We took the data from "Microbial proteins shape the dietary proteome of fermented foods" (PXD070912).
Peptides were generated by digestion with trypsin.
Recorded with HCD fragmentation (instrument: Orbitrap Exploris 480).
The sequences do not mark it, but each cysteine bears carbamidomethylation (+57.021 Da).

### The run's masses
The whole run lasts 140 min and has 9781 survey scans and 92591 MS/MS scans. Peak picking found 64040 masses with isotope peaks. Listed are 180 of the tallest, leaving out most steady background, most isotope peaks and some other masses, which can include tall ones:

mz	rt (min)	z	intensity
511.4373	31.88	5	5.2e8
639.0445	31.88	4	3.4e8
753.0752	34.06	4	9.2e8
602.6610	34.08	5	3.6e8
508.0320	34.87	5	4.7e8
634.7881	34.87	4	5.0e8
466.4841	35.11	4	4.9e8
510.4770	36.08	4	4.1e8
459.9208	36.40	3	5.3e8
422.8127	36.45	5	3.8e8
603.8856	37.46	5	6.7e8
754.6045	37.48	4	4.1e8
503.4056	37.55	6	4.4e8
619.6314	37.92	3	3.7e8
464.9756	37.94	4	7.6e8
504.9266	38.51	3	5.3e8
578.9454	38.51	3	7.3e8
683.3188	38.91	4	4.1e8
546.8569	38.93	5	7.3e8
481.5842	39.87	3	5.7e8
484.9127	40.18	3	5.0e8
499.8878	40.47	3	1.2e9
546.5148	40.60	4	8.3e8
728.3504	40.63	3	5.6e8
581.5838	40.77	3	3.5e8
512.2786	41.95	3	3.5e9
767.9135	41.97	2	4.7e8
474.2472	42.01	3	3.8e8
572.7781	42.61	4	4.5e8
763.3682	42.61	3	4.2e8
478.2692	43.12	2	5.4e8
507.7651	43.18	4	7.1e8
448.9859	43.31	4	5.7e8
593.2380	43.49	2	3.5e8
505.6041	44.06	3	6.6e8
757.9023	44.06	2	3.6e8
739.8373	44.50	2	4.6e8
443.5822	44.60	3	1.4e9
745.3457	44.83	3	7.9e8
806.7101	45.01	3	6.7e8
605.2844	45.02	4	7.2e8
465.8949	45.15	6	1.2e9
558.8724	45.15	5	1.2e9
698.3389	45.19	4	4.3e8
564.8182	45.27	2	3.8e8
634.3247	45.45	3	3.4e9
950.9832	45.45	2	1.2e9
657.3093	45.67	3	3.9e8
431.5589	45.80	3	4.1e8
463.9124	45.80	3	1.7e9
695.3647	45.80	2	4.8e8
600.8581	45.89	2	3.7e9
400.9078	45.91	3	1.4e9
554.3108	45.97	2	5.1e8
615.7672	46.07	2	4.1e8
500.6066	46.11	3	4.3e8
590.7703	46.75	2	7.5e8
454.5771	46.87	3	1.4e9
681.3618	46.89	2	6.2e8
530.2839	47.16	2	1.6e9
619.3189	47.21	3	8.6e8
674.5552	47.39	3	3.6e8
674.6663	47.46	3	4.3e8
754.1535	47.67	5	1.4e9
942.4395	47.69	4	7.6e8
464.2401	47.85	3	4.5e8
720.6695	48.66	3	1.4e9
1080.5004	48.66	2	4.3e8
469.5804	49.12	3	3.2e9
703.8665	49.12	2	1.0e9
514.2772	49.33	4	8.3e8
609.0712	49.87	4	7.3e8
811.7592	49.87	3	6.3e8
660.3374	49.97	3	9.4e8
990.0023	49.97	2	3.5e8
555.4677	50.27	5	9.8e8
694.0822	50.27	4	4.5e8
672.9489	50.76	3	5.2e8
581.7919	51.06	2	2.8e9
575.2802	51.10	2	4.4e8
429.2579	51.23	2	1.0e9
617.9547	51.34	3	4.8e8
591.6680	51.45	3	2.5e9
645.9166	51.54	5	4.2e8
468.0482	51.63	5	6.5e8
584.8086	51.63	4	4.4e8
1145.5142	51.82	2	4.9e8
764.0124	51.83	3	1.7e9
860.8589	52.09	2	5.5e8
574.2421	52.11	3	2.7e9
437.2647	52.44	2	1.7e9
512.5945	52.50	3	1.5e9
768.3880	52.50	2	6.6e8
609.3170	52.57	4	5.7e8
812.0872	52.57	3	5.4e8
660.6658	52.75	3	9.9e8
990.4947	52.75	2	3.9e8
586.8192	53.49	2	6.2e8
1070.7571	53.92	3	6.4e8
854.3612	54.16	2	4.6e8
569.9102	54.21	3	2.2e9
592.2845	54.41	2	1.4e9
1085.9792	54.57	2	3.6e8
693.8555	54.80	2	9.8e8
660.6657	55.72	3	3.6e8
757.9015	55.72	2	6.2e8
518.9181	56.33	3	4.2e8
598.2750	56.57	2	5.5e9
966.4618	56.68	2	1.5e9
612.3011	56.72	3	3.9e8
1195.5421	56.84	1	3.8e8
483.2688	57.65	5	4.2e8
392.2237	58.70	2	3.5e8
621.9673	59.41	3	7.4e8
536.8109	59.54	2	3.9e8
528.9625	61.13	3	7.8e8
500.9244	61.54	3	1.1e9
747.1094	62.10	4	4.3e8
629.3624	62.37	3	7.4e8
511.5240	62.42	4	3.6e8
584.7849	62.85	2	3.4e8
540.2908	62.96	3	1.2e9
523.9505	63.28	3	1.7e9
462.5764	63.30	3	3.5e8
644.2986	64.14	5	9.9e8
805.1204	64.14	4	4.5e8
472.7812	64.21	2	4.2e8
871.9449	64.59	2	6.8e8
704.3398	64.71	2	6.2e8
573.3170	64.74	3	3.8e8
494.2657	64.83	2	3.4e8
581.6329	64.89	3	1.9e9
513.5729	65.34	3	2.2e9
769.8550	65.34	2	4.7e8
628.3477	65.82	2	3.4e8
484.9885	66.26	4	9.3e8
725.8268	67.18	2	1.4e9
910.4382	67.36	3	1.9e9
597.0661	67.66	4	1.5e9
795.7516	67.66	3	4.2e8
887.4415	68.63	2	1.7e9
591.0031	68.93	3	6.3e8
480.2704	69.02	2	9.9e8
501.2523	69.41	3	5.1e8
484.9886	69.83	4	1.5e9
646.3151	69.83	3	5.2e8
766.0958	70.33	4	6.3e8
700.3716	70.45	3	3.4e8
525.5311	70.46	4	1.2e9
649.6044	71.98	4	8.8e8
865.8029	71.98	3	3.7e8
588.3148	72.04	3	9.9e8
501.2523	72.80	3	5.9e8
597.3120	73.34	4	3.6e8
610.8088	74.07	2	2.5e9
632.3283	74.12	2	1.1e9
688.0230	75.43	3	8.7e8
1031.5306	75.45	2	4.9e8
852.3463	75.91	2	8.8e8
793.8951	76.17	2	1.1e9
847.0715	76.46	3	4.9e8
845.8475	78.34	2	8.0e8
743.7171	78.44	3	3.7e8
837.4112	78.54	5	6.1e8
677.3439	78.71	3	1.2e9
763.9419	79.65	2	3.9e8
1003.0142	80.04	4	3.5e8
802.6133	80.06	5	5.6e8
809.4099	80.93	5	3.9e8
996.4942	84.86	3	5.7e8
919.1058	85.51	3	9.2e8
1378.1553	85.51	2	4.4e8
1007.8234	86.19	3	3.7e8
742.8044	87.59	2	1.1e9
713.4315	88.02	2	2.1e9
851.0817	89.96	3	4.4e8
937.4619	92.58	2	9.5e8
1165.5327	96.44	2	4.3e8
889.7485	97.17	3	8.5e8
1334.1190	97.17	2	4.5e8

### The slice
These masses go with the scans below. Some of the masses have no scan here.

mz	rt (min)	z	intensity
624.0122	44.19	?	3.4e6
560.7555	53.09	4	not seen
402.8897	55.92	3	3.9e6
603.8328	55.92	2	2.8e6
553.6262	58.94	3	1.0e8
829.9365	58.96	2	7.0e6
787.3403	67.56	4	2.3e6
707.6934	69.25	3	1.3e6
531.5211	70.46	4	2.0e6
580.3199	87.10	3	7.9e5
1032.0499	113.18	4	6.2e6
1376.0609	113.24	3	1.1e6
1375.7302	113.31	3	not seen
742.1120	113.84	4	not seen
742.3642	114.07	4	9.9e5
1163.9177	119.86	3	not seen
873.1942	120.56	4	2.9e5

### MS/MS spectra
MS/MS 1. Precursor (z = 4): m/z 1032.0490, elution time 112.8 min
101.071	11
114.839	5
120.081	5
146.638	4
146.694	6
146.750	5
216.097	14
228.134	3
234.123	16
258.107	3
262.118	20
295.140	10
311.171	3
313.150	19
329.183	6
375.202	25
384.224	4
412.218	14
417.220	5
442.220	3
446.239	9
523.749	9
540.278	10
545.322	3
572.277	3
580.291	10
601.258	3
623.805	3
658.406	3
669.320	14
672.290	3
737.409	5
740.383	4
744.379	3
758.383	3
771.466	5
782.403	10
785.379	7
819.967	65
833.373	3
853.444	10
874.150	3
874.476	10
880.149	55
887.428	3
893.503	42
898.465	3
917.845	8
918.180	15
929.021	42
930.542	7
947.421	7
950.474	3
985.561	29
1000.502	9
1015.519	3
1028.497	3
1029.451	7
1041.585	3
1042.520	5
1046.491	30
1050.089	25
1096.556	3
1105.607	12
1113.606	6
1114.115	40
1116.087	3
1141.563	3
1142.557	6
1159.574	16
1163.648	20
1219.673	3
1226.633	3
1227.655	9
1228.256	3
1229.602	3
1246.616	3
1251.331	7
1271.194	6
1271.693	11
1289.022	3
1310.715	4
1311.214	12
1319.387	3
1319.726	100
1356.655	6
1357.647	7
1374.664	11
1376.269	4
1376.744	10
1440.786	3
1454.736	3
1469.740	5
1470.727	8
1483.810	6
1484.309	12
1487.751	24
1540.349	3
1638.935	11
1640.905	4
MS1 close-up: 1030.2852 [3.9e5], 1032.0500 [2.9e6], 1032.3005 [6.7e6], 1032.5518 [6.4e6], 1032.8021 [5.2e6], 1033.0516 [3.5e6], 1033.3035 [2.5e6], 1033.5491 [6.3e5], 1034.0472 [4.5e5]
Putative peptide: NFLAGSQDNVISQIPSQVQELAFPGSAQAVEKLLKNQR [0.99]
Peak assignments: 417.220 = y3, 545.322 = y4, 658.406 = y5, 1638.935 = y15, 819.967 = y15(2+), 893.503 = y16(2+), 929.021 = y17(2+), 985.561 = y18(2+), 1050.089 = y19(2+), 1114.115 = y20(2+), 1163.648 = y21(2+), 1271.194 = y23(2+), 1319.726 = y24(2+), 880.149 = y24(3+), 1376.269 = y25(2+), 917.845 = y25(3+), 1483.810 = y27(2+), 1540.349 = y28(2+), 262.118 = b2, 375.202 = b3, 446.239 = b4, 833.373 = b8, 947.421 = b9, 1046.491 = b10, 1159.574 = b11, 1246.616 = b12, 1374.664 = b13, 1487.751 = b14, 1105.607 = y20-NH3(2+), 1310.715 = y24-H2O(2+), 1311.214 = y24-NH3(2+), 572.277 = b6-H2O, 1141.563 = b11-H2O, 1142.557 = b11-NH3, 1356.655 = b13-H2O, 1357.647 = b13-NH3, 1469.740 = b14-H2O, 1470.727 = b14-NH3, 234.123 = a2, 216.097 = internal SQ, 228.134 = internal QV, 258.107 = internal QE, 295.140 = internal PSQ-H2O, 311.171 = internal ISQ-H2O, 313.150 = internal PSQ, 329.183 = internal ISQ, 412.218 = internal PSQV, 540.278 = internal PSQVQ, 669.320 = internal PSQVQE, 101.071 = imm Q, 120.081 = imm F, 918.180 = y25(3+) isotope, 1271.693 = y23(2+) isotope, 1484.309 = y27(2+) isotope

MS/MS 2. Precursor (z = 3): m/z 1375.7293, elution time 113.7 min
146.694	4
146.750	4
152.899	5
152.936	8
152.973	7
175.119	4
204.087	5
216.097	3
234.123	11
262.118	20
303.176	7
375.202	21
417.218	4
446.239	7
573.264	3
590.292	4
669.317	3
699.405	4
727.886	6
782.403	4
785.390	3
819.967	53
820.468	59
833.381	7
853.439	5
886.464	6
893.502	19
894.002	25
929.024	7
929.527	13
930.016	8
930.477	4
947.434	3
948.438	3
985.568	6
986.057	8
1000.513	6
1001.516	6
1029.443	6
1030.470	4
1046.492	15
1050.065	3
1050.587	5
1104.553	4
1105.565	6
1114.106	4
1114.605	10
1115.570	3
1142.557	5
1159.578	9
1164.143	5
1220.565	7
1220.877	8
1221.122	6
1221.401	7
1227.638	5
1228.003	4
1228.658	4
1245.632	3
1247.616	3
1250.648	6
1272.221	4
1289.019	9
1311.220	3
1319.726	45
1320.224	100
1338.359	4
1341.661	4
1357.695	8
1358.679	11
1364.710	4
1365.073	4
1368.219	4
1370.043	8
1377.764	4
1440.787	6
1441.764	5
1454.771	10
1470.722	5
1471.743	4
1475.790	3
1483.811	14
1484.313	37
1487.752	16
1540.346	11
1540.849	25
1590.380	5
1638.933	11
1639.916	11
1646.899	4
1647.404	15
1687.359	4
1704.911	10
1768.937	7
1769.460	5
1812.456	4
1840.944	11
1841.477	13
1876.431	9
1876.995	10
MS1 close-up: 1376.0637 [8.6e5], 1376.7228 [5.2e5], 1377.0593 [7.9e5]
The same neutral mass as scan 1, in a different charge state. The peaks in common include scan 1's y15(2+), y16(2+), y17(2+), y18(2+), y20(2+), y24(2+), y27(2+) and y28(2+).
Putative peptide: NFLAGSQDNVISQIPSQVQELAFPGSAQAVEKLLKNQR [0.99]
Peak assignments: 175.119 = y1, 303.176 = y2, 417.218 = y3, 699.405 = y12(2+), 1638.933 = y15, 819.967 = y15(2+), 893.502 = y16(2+), 929.024 = y17(2+), 985.568 = y18(2+), 1050.065 = y19(2+), 1114.106 = y20(2+), 1319.726 = y24(2+), 1483.811 = y27(2+), 1540.346 = y28(2+), 1646.899 = y30(2+), 262.118 = b2, 375.202 = b3, 446.239 = b4, 590.292 = b6, 833.381 = b8, 947.434 = b9, 1046.492 = b10, 1159.578 = b11, 1487.752 = b14, 1768.937 = y16-NH3, 1311.220 = y24-NH3(2+), 573.264 = b6-NH3, 1029.443 = b10-NH3, 1142.557 = b11-NH3, 1470.722 = b14-NH3, 234.123 = a2, 1370.043 = parent-NH3(3+), 216.097 = internal AGS, 669.317 = internal PSQVQE, 820.468 = y15(2+) isotope, 894.002 = y16(2+) isotope, 929.527 = y17(2+) isotope, 948.438 = b9 isotope, 1114.605 = y20(2+) isotope, 1320.224 = y24(2+) isotope, 1484.313 = y27(2+) isotope, 1540.849 = y28(2+) isotope

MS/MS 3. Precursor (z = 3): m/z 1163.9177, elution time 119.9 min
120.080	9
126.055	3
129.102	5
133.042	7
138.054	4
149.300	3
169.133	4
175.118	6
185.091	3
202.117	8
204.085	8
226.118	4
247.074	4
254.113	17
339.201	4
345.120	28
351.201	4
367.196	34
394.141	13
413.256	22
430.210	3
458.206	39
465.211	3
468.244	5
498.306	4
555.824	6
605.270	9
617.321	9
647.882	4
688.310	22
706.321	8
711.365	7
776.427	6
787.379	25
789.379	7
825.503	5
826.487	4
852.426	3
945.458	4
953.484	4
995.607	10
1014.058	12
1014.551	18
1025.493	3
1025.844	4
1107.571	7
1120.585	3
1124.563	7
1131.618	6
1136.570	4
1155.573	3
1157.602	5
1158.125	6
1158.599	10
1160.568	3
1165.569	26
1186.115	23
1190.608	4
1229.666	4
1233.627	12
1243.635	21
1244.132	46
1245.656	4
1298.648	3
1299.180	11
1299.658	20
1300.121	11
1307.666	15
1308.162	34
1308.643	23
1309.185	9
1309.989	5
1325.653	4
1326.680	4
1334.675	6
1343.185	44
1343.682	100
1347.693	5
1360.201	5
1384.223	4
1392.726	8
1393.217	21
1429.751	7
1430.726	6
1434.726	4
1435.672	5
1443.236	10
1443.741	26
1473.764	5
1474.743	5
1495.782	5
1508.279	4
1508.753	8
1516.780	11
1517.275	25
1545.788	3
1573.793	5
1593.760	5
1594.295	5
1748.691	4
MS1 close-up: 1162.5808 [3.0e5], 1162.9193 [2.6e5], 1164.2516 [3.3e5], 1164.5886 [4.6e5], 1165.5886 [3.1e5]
Putative peptide: [+42.0106]-AACIFTVAQDGTADFQTVQEAIDAVPLGNIRR [0.99]
Peak assignments: 175.118 = y1, 825.503 = y7, 413.256 = y7(2+), 995.607 = y9, 498.306 = y9(2+), 555.824 = y10(2+), 647.882 = y12(2+), 776.427 = y14(2+), 1014.058 = y18(2+), 1157.602 = y21(2+), 1186.115 = y22(2+), 1243.635 = y23(2+), 1307.666 = y24(2+), 1343.185 = y25(2+), 1392.726 = y26(2+), 1443.236 = y27(2+), 1516.780 = y28(2+), 185.091 = b2, 345.120 = b3, 458.206 = b4, 605.270 = b5, 706.321 = b6, 1298.648 = y24-H2O(2+), 1334.675 = y25-NH3(2+), 1384.223 = y26-NH3(2+), 1434.726 = y27-NH3(2+), 1508.279 = y28-NH3(2+), 688.310 = b6-H2O, 787.379 = b7-H2O, 430.210 = a4, 120.080 = imm F, 133.042 = imm C(cam), 1014.551 = y18(2+) isotope, 1244.132 = y23(2+) isotope, 1308.162 = y24(2+) isotope, 1343.682 = y25(2+) isotope, 1393.217 = y26(2+) isotope, 1443.741 = y27(2+) isotope, 1517.275 = y28(2+) isotope

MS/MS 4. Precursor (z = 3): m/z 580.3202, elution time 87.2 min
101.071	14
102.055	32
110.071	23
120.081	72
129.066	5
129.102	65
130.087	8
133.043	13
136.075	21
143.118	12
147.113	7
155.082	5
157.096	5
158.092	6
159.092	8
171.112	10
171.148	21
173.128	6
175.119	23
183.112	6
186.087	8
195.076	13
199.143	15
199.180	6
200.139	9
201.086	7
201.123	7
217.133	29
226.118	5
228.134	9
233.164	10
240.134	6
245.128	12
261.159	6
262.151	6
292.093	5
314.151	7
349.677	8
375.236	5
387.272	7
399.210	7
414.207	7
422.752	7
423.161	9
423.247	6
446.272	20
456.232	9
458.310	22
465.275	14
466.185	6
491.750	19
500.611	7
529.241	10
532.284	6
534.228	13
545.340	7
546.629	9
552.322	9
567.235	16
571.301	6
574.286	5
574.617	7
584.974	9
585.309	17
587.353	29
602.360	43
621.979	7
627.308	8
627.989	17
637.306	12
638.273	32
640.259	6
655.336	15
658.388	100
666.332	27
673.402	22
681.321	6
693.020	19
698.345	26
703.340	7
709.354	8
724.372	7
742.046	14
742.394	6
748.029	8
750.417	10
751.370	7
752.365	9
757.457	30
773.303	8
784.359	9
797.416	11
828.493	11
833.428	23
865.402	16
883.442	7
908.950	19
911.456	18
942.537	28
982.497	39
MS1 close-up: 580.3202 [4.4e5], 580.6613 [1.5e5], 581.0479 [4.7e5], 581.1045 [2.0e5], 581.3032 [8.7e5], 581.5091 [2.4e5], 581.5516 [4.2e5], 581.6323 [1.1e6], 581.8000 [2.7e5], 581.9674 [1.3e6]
Putative peptide: VVGQDQAVNAVAEAVLR [0.99]
Peak assignments: 175.119 = y1, 387.272 = y3, 458.310 = y4, 587.353 = y5, 658.388 = y6, 757.457 = y7, 828.493 = y8, 942.537 = y9, 742.394 = y14(2+), 199.143 = b2, 627.308 = b6, 698.345 = b7, 797.416 = b8, 911.456 = b9, 982.497 = b10, 158.092 = y1-NH3, 681.321 = b7-NH3, 171.148 = a2, 101.071 = imm Q, 102.055 = imm E

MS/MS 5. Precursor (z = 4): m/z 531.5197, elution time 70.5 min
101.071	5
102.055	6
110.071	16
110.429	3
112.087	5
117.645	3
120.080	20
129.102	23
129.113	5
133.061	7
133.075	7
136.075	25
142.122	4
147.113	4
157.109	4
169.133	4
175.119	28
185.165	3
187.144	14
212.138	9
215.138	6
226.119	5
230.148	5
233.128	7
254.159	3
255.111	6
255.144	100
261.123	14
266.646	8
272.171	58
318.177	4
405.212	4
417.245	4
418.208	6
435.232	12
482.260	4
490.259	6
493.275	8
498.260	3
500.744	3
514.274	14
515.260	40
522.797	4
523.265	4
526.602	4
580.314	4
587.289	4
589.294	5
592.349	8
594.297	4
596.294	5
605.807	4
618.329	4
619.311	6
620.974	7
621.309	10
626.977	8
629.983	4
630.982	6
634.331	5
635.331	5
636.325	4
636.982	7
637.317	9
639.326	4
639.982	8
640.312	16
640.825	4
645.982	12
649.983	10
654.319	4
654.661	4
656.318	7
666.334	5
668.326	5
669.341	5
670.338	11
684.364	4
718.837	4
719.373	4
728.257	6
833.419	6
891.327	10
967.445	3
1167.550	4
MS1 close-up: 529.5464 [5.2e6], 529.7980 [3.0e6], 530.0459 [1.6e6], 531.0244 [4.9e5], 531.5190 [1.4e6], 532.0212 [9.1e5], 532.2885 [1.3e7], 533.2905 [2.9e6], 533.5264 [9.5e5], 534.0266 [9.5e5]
Putative peptide: unidentified

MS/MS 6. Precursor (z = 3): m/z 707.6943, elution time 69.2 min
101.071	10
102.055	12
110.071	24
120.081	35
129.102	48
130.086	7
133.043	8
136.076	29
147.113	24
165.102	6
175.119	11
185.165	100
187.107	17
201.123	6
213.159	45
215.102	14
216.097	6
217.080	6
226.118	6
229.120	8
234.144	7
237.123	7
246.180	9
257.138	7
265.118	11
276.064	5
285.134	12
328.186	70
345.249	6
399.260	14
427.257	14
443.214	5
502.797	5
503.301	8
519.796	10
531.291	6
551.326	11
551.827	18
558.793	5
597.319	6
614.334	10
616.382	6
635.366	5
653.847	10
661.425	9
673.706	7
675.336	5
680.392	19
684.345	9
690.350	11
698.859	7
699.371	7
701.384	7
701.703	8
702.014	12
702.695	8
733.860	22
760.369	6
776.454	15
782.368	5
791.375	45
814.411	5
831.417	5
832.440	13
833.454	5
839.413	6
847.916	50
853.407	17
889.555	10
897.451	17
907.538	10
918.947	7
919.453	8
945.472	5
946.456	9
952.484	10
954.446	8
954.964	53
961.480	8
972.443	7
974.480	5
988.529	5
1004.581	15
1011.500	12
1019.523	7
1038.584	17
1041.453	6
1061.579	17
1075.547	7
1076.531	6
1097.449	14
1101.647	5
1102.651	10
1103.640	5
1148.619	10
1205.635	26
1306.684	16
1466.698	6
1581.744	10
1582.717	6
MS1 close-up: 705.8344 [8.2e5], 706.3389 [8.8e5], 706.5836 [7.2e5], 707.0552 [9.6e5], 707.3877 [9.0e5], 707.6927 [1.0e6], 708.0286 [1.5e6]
Putative peptide: VLDVIDCTGSGDIDTSKVVK [0.99]
Peak assignments: 147.113 = y1, 246.180 = y2, 345.249 = y3, 661.425 = y6, 776.454 = y7, 1061.579 = y10, 531.291 = y10(2+), 1148.619 = y11, 1205.635 = y12, 1306.684 = y13, 653.847 = y13(2+), 1466.698 = y14, 733.860 = y14(2+), 1581.744 = y15, 791.375 = y15(2+), 847.916 = y16(2+), 897.451 = y17(2+), 954.964 = y18(2+), 1011.500 = y19(2+), 213.159 = b2, 328.186 = b3, 427.257 = b4, 129.102 = y1-H2O, 130.086 = y1-NH3, 782.368 = y15-H2O(2+), 839.413 = y16-NH3(2+), 946.456 = y18-NH3(2+), 185.165 = a2, 399.260 = a4, 702.014 = parent-NH3(3+), 187.107 = internal DV-CO, 201.123 = internal LD-CO, 215.102 = internal DV, 217.080 = internal DT, 229.120 = internal LD, 276.064 = internal DC, 443.214 = internal DVID, 133.043 = imm C(cam)

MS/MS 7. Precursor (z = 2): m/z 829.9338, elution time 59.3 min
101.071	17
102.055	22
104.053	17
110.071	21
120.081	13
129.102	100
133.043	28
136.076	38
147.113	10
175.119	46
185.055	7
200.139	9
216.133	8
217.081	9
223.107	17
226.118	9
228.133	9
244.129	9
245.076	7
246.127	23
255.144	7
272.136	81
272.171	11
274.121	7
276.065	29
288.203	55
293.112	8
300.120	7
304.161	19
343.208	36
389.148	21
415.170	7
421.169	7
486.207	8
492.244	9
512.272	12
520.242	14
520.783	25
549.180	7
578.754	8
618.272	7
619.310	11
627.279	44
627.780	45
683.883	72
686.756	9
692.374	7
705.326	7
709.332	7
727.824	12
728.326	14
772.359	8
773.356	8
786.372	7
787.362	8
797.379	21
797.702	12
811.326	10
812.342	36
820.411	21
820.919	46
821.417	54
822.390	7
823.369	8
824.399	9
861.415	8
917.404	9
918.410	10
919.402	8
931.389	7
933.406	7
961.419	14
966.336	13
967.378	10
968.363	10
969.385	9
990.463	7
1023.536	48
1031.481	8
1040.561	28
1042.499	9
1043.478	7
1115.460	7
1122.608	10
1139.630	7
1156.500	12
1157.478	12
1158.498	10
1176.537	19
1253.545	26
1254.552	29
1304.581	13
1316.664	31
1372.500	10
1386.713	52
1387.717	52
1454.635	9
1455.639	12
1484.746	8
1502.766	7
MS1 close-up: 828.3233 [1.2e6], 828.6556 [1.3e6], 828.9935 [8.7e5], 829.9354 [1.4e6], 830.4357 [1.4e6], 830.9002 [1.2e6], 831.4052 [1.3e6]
Putative peptide: YEAGVVPPARFEAPR [0.99]
Peak assignments: 175.119 = y1, 272.171 = y2, 343.208 = y3, 1139.630 = y10, 683.883 = y13(2+), 293.112 = b2, 421.169 = b4, 520.242 = b5, 619.310 = b6, 1040.561 = b10, 520.783 = b10(2+), 1316.664 = b12, 1387.717 = b13, 1484.746 = b14, 255.144 = y2-NH3, 1122.608 = y10-NH3, 1023.536 = b10-NH3, 512.272 = b10-NH3(2+), 492.244 = a5, 820.919 = parent-H2O(2+), 821.417 = parent-NH3(2+), 228.133 = internal AGV, 102.055 = imm E, 120.081 = imm F, 136.076 = imm Y

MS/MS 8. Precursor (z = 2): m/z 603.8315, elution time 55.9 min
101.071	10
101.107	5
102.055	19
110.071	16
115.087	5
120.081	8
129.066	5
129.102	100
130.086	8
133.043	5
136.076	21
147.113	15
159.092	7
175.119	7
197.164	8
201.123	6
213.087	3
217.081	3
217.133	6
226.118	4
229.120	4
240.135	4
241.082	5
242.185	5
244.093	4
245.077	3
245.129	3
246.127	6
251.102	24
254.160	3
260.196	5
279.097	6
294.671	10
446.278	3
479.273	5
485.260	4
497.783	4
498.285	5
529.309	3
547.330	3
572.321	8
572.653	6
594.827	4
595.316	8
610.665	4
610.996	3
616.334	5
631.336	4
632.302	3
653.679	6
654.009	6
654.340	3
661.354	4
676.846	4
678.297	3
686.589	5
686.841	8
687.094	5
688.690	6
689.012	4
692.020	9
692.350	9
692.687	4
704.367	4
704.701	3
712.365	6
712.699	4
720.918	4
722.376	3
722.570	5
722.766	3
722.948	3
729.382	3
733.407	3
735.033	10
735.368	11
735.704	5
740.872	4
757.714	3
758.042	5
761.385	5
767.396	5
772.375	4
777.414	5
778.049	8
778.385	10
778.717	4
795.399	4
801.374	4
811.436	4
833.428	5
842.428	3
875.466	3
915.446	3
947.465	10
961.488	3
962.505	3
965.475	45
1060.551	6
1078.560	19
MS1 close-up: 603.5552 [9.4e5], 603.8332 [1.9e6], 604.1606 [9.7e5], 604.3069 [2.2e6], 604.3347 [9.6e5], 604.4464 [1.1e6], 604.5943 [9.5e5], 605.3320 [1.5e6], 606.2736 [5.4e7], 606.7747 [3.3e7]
Putative peptide: KIGMTETWLK [0.99]
Peak assignments: 147.113 = y1, 260.196 = y2, 446.278 = y3, 777.414 = y6, 965.475 = y8, 1078.560 = y9, 242.185 = b2, 761.385 = b7, 947.465 = b8, 1060.551 = b9, 129.102 = y1-H2O, 130.086 = y1-NH3, 529.309 = y4-H2O, 101.107 = a1, 594.827 = parent-H2O(2+), 595.316 = parent-NH3(2+), 102.055 = imm E, 159.092 = imm W

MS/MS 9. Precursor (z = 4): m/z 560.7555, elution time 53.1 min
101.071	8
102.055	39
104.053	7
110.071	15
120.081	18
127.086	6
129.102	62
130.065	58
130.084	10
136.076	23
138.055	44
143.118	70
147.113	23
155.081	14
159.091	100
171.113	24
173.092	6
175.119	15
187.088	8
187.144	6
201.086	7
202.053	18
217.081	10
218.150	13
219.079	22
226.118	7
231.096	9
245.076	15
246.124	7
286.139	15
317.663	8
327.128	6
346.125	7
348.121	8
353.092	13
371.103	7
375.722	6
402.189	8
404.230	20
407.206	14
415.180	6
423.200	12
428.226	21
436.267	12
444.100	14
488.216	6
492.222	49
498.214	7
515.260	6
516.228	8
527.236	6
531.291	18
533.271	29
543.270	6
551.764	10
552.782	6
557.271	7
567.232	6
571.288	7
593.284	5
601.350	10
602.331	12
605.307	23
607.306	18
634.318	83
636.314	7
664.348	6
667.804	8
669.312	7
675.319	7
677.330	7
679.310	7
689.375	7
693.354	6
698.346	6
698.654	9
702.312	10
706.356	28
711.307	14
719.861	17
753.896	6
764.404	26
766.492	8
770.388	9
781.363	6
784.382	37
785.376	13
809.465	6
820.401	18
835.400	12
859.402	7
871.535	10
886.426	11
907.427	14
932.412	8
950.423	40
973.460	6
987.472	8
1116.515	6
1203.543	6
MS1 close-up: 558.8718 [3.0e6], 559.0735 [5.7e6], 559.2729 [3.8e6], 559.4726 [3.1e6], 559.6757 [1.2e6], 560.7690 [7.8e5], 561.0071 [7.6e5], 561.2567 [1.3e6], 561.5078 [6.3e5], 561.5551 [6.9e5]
Putative peptide: AMETGKEGQEAAESWTEWAK picked at isotope +1 [0.90]
Peak assignments: 147.113 = y1, 218.150 = y2, 404.230 = y3, 533.271 = y4, 634.318 = y5, 317.663 = y5(2+), 820.401 = y6, 907.427 = y7, 932.412 = b9, 129.102 = y1-H2O, 130.084 = y1-NH3, 515.260 = y4-H2O, 402.189 = y6-NH3(2+), 488.216 = internal TEWA, 101.071 = imm Q, 102.055 = imm E, 104.053 = imm M, 159.091 = imm W

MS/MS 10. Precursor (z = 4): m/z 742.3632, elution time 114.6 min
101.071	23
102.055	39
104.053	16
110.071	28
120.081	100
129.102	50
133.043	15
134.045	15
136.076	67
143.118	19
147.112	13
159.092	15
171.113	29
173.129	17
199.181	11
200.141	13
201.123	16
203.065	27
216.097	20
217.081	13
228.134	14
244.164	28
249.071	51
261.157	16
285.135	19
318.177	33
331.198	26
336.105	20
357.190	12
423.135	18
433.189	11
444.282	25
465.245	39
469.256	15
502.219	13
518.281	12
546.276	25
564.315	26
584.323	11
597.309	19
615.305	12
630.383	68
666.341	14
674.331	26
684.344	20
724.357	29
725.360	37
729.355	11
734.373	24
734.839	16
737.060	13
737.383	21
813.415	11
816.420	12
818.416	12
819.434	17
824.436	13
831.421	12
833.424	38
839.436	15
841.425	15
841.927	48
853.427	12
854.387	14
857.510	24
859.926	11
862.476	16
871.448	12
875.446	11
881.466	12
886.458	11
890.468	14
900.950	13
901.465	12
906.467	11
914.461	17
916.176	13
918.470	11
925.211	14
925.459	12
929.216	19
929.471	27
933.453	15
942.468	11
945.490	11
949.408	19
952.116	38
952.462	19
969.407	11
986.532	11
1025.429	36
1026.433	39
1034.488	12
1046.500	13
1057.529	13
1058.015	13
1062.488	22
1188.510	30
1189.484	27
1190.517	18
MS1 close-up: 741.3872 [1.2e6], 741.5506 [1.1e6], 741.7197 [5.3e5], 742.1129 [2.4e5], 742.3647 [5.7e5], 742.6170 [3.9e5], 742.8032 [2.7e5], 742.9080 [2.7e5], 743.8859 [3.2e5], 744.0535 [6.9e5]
Putative peptide: LGDTDLFAKIEKDFALYGDECVFGGGK picked at isotope +1 [0.90]
Peak assignments: 147.112 = y1, 261.157 = y3, 318.177 = y4, 465.245 = y5, 564.315 = y6, 724.357 = y7, 1025.429 = y10, 1188.510 = y11, 171.113 = b2, 502.219 = b5, 615.305 = b6, 129.102 = y1-H2O, 1058.015 = y19-H2O(2+), 143.118 = a2, 102.055 = imm E, 120.081 = imm F, 133.043 = imm C(cam), 136.076 = imm Y, 725.360 = y7 isotope, 1026.433 = y10 isotope

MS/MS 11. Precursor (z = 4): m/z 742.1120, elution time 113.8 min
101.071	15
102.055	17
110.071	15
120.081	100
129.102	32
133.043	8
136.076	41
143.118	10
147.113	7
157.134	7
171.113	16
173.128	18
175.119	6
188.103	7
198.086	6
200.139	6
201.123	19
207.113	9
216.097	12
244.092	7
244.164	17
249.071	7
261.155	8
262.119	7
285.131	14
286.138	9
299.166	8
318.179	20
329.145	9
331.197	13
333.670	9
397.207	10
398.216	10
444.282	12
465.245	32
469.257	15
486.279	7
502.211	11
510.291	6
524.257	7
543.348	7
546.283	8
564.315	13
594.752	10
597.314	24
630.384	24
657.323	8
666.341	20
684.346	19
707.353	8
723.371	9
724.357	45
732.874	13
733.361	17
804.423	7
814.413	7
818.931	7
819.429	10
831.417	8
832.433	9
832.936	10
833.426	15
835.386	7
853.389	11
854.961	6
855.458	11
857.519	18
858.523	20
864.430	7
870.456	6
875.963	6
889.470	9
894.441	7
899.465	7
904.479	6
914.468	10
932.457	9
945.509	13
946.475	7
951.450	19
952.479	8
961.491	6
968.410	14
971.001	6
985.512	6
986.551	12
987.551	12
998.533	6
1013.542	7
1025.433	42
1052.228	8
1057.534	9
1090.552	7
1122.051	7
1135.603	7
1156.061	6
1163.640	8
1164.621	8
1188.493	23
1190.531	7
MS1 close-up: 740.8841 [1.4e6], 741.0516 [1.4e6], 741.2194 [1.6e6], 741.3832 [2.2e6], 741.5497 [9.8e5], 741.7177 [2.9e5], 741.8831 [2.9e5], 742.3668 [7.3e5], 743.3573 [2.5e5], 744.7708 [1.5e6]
Putative peptide: LGDTDLFAKIEKDFALYGDECVFGGGK [0.99]
Peak assignments: 147.113 = y1, 261.155 = y3, 318.179 = y4, 465.245 = y5, 564.315 = y6, 724.357 = y7, 853.389 = y8, 968.410 = y9, 1025.433 = y10, 1188.493 = y11, 594.752 = y11(2+), 932.457 = y25(3+), 951.450 = y26(3+), 171.113 = b2, 286.138 = b3, 502.211 = b5, 961.491 = b9, 832.936 = b15(2+), 889.470 = b16(2+), 971.001 = b17(2+), 129.102 = y1-H2O, 835.386 = y8-H2O, 143.118 = a2, 262.119 = internal FGG, 102.055 = imm E, 120.081 = imm F, 133.043 = imm C(cam), 136.076 = imm Y
Another precursor seems to contribute: HFLAQSFNTNEDIAEKLQSPDDERKQIVTVEGGLSVISPK (6+, m/z 740.88): 244.164 = y2, 331.197 = y3, 398.216 = b3, 444.282 = y4, 469.257 = b4, 543.348 = y5, 597.314 = b5, 630.384 = y6, 684.346 = b6, 831.417 = b7, 986.551 = y10

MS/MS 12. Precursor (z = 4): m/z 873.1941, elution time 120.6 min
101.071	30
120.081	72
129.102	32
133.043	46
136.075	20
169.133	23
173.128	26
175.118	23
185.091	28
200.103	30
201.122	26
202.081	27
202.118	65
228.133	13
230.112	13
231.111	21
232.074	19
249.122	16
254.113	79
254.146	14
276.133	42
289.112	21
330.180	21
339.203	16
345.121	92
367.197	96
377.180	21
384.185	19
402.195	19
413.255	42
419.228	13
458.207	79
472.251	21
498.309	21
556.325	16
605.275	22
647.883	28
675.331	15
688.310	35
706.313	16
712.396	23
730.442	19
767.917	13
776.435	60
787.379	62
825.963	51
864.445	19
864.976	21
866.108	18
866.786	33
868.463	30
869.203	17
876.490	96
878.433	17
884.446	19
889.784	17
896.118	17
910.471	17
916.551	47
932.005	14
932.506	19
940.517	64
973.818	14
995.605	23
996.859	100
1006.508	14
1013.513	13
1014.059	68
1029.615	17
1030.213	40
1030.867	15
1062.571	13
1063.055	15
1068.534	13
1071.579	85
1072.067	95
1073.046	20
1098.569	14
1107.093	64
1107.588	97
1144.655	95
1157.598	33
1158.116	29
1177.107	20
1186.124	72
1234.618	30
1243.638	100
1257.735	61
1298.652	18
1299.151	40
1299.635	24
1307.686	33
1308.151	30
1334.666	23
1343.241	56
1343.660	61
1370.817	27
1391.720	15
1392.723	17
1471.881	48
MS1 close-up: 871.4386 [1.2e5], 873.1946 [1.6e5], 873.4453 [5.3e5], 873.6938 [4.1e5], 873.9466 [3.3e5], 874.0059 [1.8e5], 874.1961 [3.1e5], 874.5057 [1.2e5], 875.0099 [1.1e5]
The same neutral mass as scan 3, in a different charge state. Recurring here: that scan's y12(2+), y14(2+), y18(2+), y21(2+), y22(2+), y23(2+), y24(2+) and y26(2+).
Putative peptide: [+42.0106]-AACIFTVAQDGTADFQTVQEAIDAVPLGNIRR [0.99]
Peak assignments: 175.118 = y1, 413.255 = y7(2+), 995.605 = y9, 498.309 = y9(2+), 647.883 = y12(2+), 712.396 = y13(2+), 776.435 = y14(2+), 825.963 = y15(2+), 876.490 = y16(2+), 940.517 = y17(2+), 1014.059 = y18(2+), 1071.579 = y19(2+), 1107.093 = y20(2+), 1157.598 = y21(2+), 1186.124 = y22(2+), 1243.638 = y23(2+), 1307.686 = y24(2+), 1392.723 = y26(2+), 185.091 = b2, 345.121 = b3, 458.207 = b4, 605.275 = b5, 706.313 = b6, 767.917 = y14-NH3(2+), 932.005 = y17-NH3(2+), 1062.571 = y19-H2O(2+), 1063.055 = y19-NH3(2+), 1098.569 = y20-NH3(2+), 1177.107 = y22-H2O(2+), 1234.618 = y23-H2O(2+), 1298.652 = y24-H2O(2+), 1299.151 = y24-NH3(2+), 1334.666 = y25-NH3(2+), 688.310 = b6-H2O, 787.379 = b7-H2O, 173.128 = internal TV-CO, 200.103 = internal AQ, 201.122 = internal TV, 202.118 = internal QT-CO, 228.133 = internal VQ, 230.112 = internal QT, 231.111 = internal FT-H2O, 232.074 = internal AC, 249.122 = internal FT, 419.228 = internal FTVA, 101.071 = imm Q, 120.081 = imm F, 133.043 = imm C(cam), 932.506 = y17-NH3(2+) isotope, 1107.588 = y20(2+) isotope
Another precursor seems to contribute: FQTLIDLSVIEILSR (2+, m/z 874.00): 276.133 = b2, 377.180 = b3, 730.442 = y6, 916.551 = y8, 1144.655 = y10, 1257.735 = y11, 1370.817 = y12, 1471.881 = y13

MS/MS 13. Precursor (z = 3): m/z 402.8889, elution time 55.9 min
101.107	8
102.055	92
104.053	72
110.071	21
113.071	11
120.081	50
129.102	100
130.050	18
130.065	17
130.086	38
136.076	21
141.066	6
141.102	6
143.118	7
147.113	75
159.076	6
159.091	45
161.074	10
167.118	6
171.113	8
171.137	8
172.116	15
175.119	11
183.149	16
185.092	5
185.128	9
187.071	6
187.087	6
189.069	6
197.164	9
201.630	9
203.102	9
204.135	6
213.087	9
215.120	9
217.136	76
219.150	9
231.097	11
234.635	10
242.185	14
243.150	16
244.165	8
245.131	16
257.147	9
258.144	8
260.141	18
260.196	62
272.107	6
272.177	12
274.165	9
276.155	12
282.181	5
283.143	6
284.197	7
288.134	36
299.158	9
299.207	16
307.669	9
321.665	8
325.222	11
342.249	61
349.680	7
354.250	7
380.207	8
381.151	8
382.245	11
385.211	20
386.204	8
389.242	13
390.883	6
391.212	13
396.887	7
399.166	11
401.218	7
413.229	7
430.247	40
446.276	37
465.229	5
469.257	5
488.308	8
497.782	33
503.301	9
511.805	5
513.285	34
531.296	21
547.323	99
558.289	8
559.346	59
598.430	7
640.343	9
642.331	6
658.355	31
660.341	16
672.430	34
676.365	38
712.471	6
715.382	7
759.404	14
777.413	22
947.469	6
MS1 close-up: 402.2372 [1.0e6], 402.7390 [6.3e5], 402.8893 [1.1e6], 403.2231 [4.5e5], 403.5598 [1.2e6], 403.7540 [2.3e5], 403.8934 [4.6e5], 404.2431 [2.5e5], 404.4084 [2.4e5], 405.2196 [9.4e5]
Same neutral mass as scan 8, in a different charge state and at about the same time. Shared peaks include that scan's b2, b8, y1, y2, y3 and y6.
Putative peptide: KIGMTETWLK [0.99]
Peak assignments: 147.113 = y1, 260.196 = y2, 446.276 = y3, 547.323 = y4, 274.165 = y4(2+), 676.365 = y5, 777.413 = y6, 242.185 = b2, 299.207 = b3, 430.247 = b4, 531.296 = b5, 660.341 = b6, 947.469 = b8, 129.102 = y1-H2O, 130.086 = y1-NH3, 658.355 = y5-H2O, 759.404 = y6-H2O, 380.207 = y6-H2O(2+), 282.181 = b3-NH3, 141.102 = b3-H2O(2+), 513.285 = b5-H2O, 257.147 = b5-H2O(2+), 642.331 = b6-H2O, 321.665 = b6-H2O(2+), 465.229 = b8-H2O(2+), 101.107 = a1, 503.301 = a5, 396.887 = parent-H2O(3+), 401.218 = internal TWL, 102.055 = imm E, 104.053 = imm M, 159.091 = imm W

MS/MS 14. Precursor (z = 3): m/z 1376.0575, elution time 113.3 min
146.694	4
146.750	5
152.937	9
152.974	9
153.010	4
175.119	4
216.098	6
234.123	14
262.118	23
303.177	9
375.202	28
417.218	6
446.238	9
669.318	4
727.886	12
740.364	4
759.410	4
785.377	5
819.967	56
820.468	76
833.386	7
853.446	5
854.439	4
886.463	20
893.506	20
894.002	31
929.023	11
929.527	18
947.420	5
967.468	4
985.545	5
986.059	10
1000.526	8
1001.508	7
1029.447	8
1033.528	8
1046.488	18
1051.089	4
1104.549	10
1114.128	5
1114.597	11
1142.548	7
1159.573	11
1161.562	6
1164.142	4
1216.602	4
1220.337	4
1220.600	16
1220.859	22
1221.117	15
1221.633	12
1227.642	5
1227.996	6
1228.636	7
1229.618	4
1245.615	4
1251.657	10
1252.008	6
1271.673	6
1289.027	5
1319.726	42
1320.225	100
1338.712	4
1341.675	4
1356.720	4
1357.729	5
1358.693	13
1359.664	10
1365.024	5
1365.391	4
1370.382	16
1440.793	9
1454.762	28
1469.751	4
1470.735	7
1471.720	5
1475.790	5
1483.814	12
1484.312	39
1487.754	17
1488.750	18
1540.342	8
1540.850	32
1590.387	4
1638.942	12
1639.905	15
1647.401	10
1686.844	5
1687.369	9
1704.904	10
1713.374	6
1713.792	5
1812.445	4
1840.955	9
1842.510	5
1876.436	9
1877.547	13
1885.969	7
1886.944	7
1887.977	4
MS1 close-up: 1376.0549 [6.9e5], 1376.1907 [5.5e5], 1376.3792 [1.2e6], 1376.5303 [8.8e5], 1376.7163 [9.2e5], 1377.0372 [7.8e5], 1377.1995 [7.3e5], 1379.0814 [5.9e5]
Against scan 1, this peptide measures about 0.98 Da heavier. Shared peaks include scan 1's b11, b14, y3, y15, y15(2+), y16(2+), y17(2+) and y18(2+). Moved by the same mass, divided by the ion's charge: scan 1's y20(2+) to 1114.597, y21(2+) to 1164.142, y23(2+) to 1271.673, y24(2+) to 1320.225, y27(2+) to 1484.312.
Putative peptide: NFLAGSQDNVISQIPSQVQ[+0.9840]ELAFPGSAQAVEKLLKNQR [0.55]; else NFLAGSQDNVISQIPSQVQELAFPGSAQ[+0.9840]AVEKLLKNQR [0.25]
Peak assignments, assuming the first: 175.119 = y1, 303.177 = y2, 417.218 = y3, 1638.942 = y15, 819.967 = y15(2+), 893.506 = y16(2+), 929.023 = y17(2+), 985.545 = y18(2+), 1114.597 = y20(2+), 1164.142 = y21(2+), 1271.673 = y23(2+), 1320.225 = y24(2+), 1440.793 = y26(2+), 1484.312 = y27(2+), 1540.850 = y28(2+), 1590.387 = y29(2+), 1647.401 = y30(2+), 1704.904 = y31(2+), 1812.445 = y33(2+), 1840.955 = y34(2+), 1289.027 = y36(3+), 262.118 = b2, 375.202 = b3, 446.238 = b4, 833.386 = b8, 947.420 = b9, 1046.488 = b10, 1159.573 = b11, 1487.754 = b14, 1475.790 = y27-NH3(2+), 1029.447 = b10-NH3, 1142.548 = b11-NH3, 1469.751 = b14-H2O, 1470.735 = b14-NH3, 234.123 = a2, 1370.382 = parent-NH3(3+), 216.098 = internal SQ, 820.468 = y15(2+) isotope, 894.002 = y16(2+) isotope, 929.527 = y17(2+) isotope, 1488.750 = b14 isotope

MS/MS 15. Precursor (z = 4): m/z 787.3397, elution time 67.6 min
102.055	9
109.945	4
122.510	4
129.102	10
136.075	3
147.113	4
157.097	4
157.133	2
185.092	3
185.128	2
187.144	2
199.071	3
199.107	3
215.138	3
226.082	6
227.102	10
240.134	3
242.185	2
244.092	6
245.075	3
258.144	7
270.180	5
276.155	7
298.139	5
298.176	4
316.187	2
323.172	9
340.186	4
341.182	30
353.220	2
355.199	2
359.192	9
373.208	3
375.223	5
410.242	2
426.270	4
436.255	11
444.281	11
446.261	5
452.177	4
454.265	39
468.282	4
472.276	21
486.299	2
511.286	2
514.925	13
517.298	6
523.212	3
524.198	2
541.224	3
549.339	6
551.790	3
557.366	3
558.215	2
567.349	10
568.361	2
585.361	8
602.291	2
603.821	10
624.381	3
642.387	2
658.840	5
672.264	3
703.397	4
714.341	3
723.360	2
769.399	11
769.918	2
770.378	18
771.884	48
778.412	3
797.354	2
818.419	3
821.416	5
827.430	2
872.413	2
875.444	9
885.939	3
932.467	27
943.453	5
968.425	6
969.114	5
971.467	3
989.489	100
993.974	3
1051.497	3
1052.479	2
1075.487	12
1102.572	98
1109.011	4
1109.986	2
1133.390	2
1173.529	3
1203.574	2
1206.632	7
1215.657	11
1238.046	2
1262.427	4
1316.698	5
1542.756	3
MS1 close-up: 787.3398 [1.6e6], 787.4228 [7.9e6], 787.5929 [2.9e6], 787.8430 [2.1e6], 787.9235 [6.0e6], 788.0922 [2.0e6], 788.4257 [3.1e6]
Putative peptide: ENPEAMEEDDTDEVPEIKPAHFEESMK [0.99]
Peak assignments: 147.113 = y1, 1075.487 = y9, 1203.574 = y10, 602.291 = y10(2+), 658.840 = y11(2+), 723.360 = y12(2+), 1542.756 = y13, 771.884 = y13(2+), 514.925 = y13(3+), 821.416 = y14(2+), 885.939 = y15(2+), 943.453 = y16(2+), 993.974 = y17(2+), 1051.497 = y18(2+), 1109.011 = y19(2+), 1173.529 = y20(2+), 1238.046 = y21(2+), 968.425 = y25(3+), 244.092 = b2, 541.224 = b5, 672.264 = b6, 129.102 = y1-H2O, 226.082 = b2-H2O, 452.177 = b4-H2O, 523.212 = b5-H2O, 524.198 = b5-NH3, 102.055 = a1, 298.139 = internal PEA, 340.186 = internal PEI, 468.282 = internal PEIK
Another precursor seems to contribute: GVTTIIGGGDSVAAVEK (2+, m/z 787.42): 157.097 = b2, 258.144 = b3, 276.155 = y2, 359.192 = b4, 375.223 = y3, 446.261 = y4, 472.276 = b5, 517.298 = y5, 585.361 = b6, 703.397 = y7, 818.419 = y8, 875.444 = y9, 932.467 = y10, 989.489 = y11, 1102.572 = y12, 1215.657 = y13, 1316.698 = y14

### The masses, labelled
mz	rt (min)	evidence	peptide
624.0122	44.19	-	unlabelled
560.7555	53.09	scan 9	AMETGKEGQEAAESWTEWAK picked at isotope +1
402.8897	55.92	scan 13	KIGMTETWLK
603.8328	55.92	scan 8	KIGMTETWLK
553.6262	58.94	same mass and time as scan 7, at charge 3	YEAGVVPPARFEAPR
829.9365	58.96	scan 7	YEAGVVPPARFEAPR
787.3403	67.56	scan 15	ENPEAMEEDDTDEVPEIKPAHFEESMK
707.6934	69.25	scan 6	VLDVIDCTGSGDIDTSKVVK
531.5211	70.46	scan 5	unlabelled
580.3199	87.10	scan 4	VVGQDQAVNAVAEAVLR
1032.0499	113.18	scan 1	NFLAGSQDNVISQIPSQVQELAFPGSAQAVEKLLKNQR
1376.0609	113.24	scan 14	NFLAGSQDNVISQIPSQVQ[+0.9840]ELAFPGSAQAVEKLLKNQR (uncertain)
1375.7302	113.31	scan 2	NFLAGSQDNVISQIPSQVQELAFPGSAQAVEKLLKNQR
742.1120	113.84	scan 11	LGDTDLFAKIEKDFALYGDECVFGGGK
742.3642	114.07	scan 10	LGDTDLFAKIEKDFALYGDECVFGGGK picked at isotope +1
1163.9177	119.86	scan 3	[+42.0106]-AACIFTVAQDGTADFQTVQEAIDAVPLGNIRR
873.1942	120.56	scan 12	[+42.0106]-AACIFTVAQDGTADFQTVQEAIDAVPLGNIRR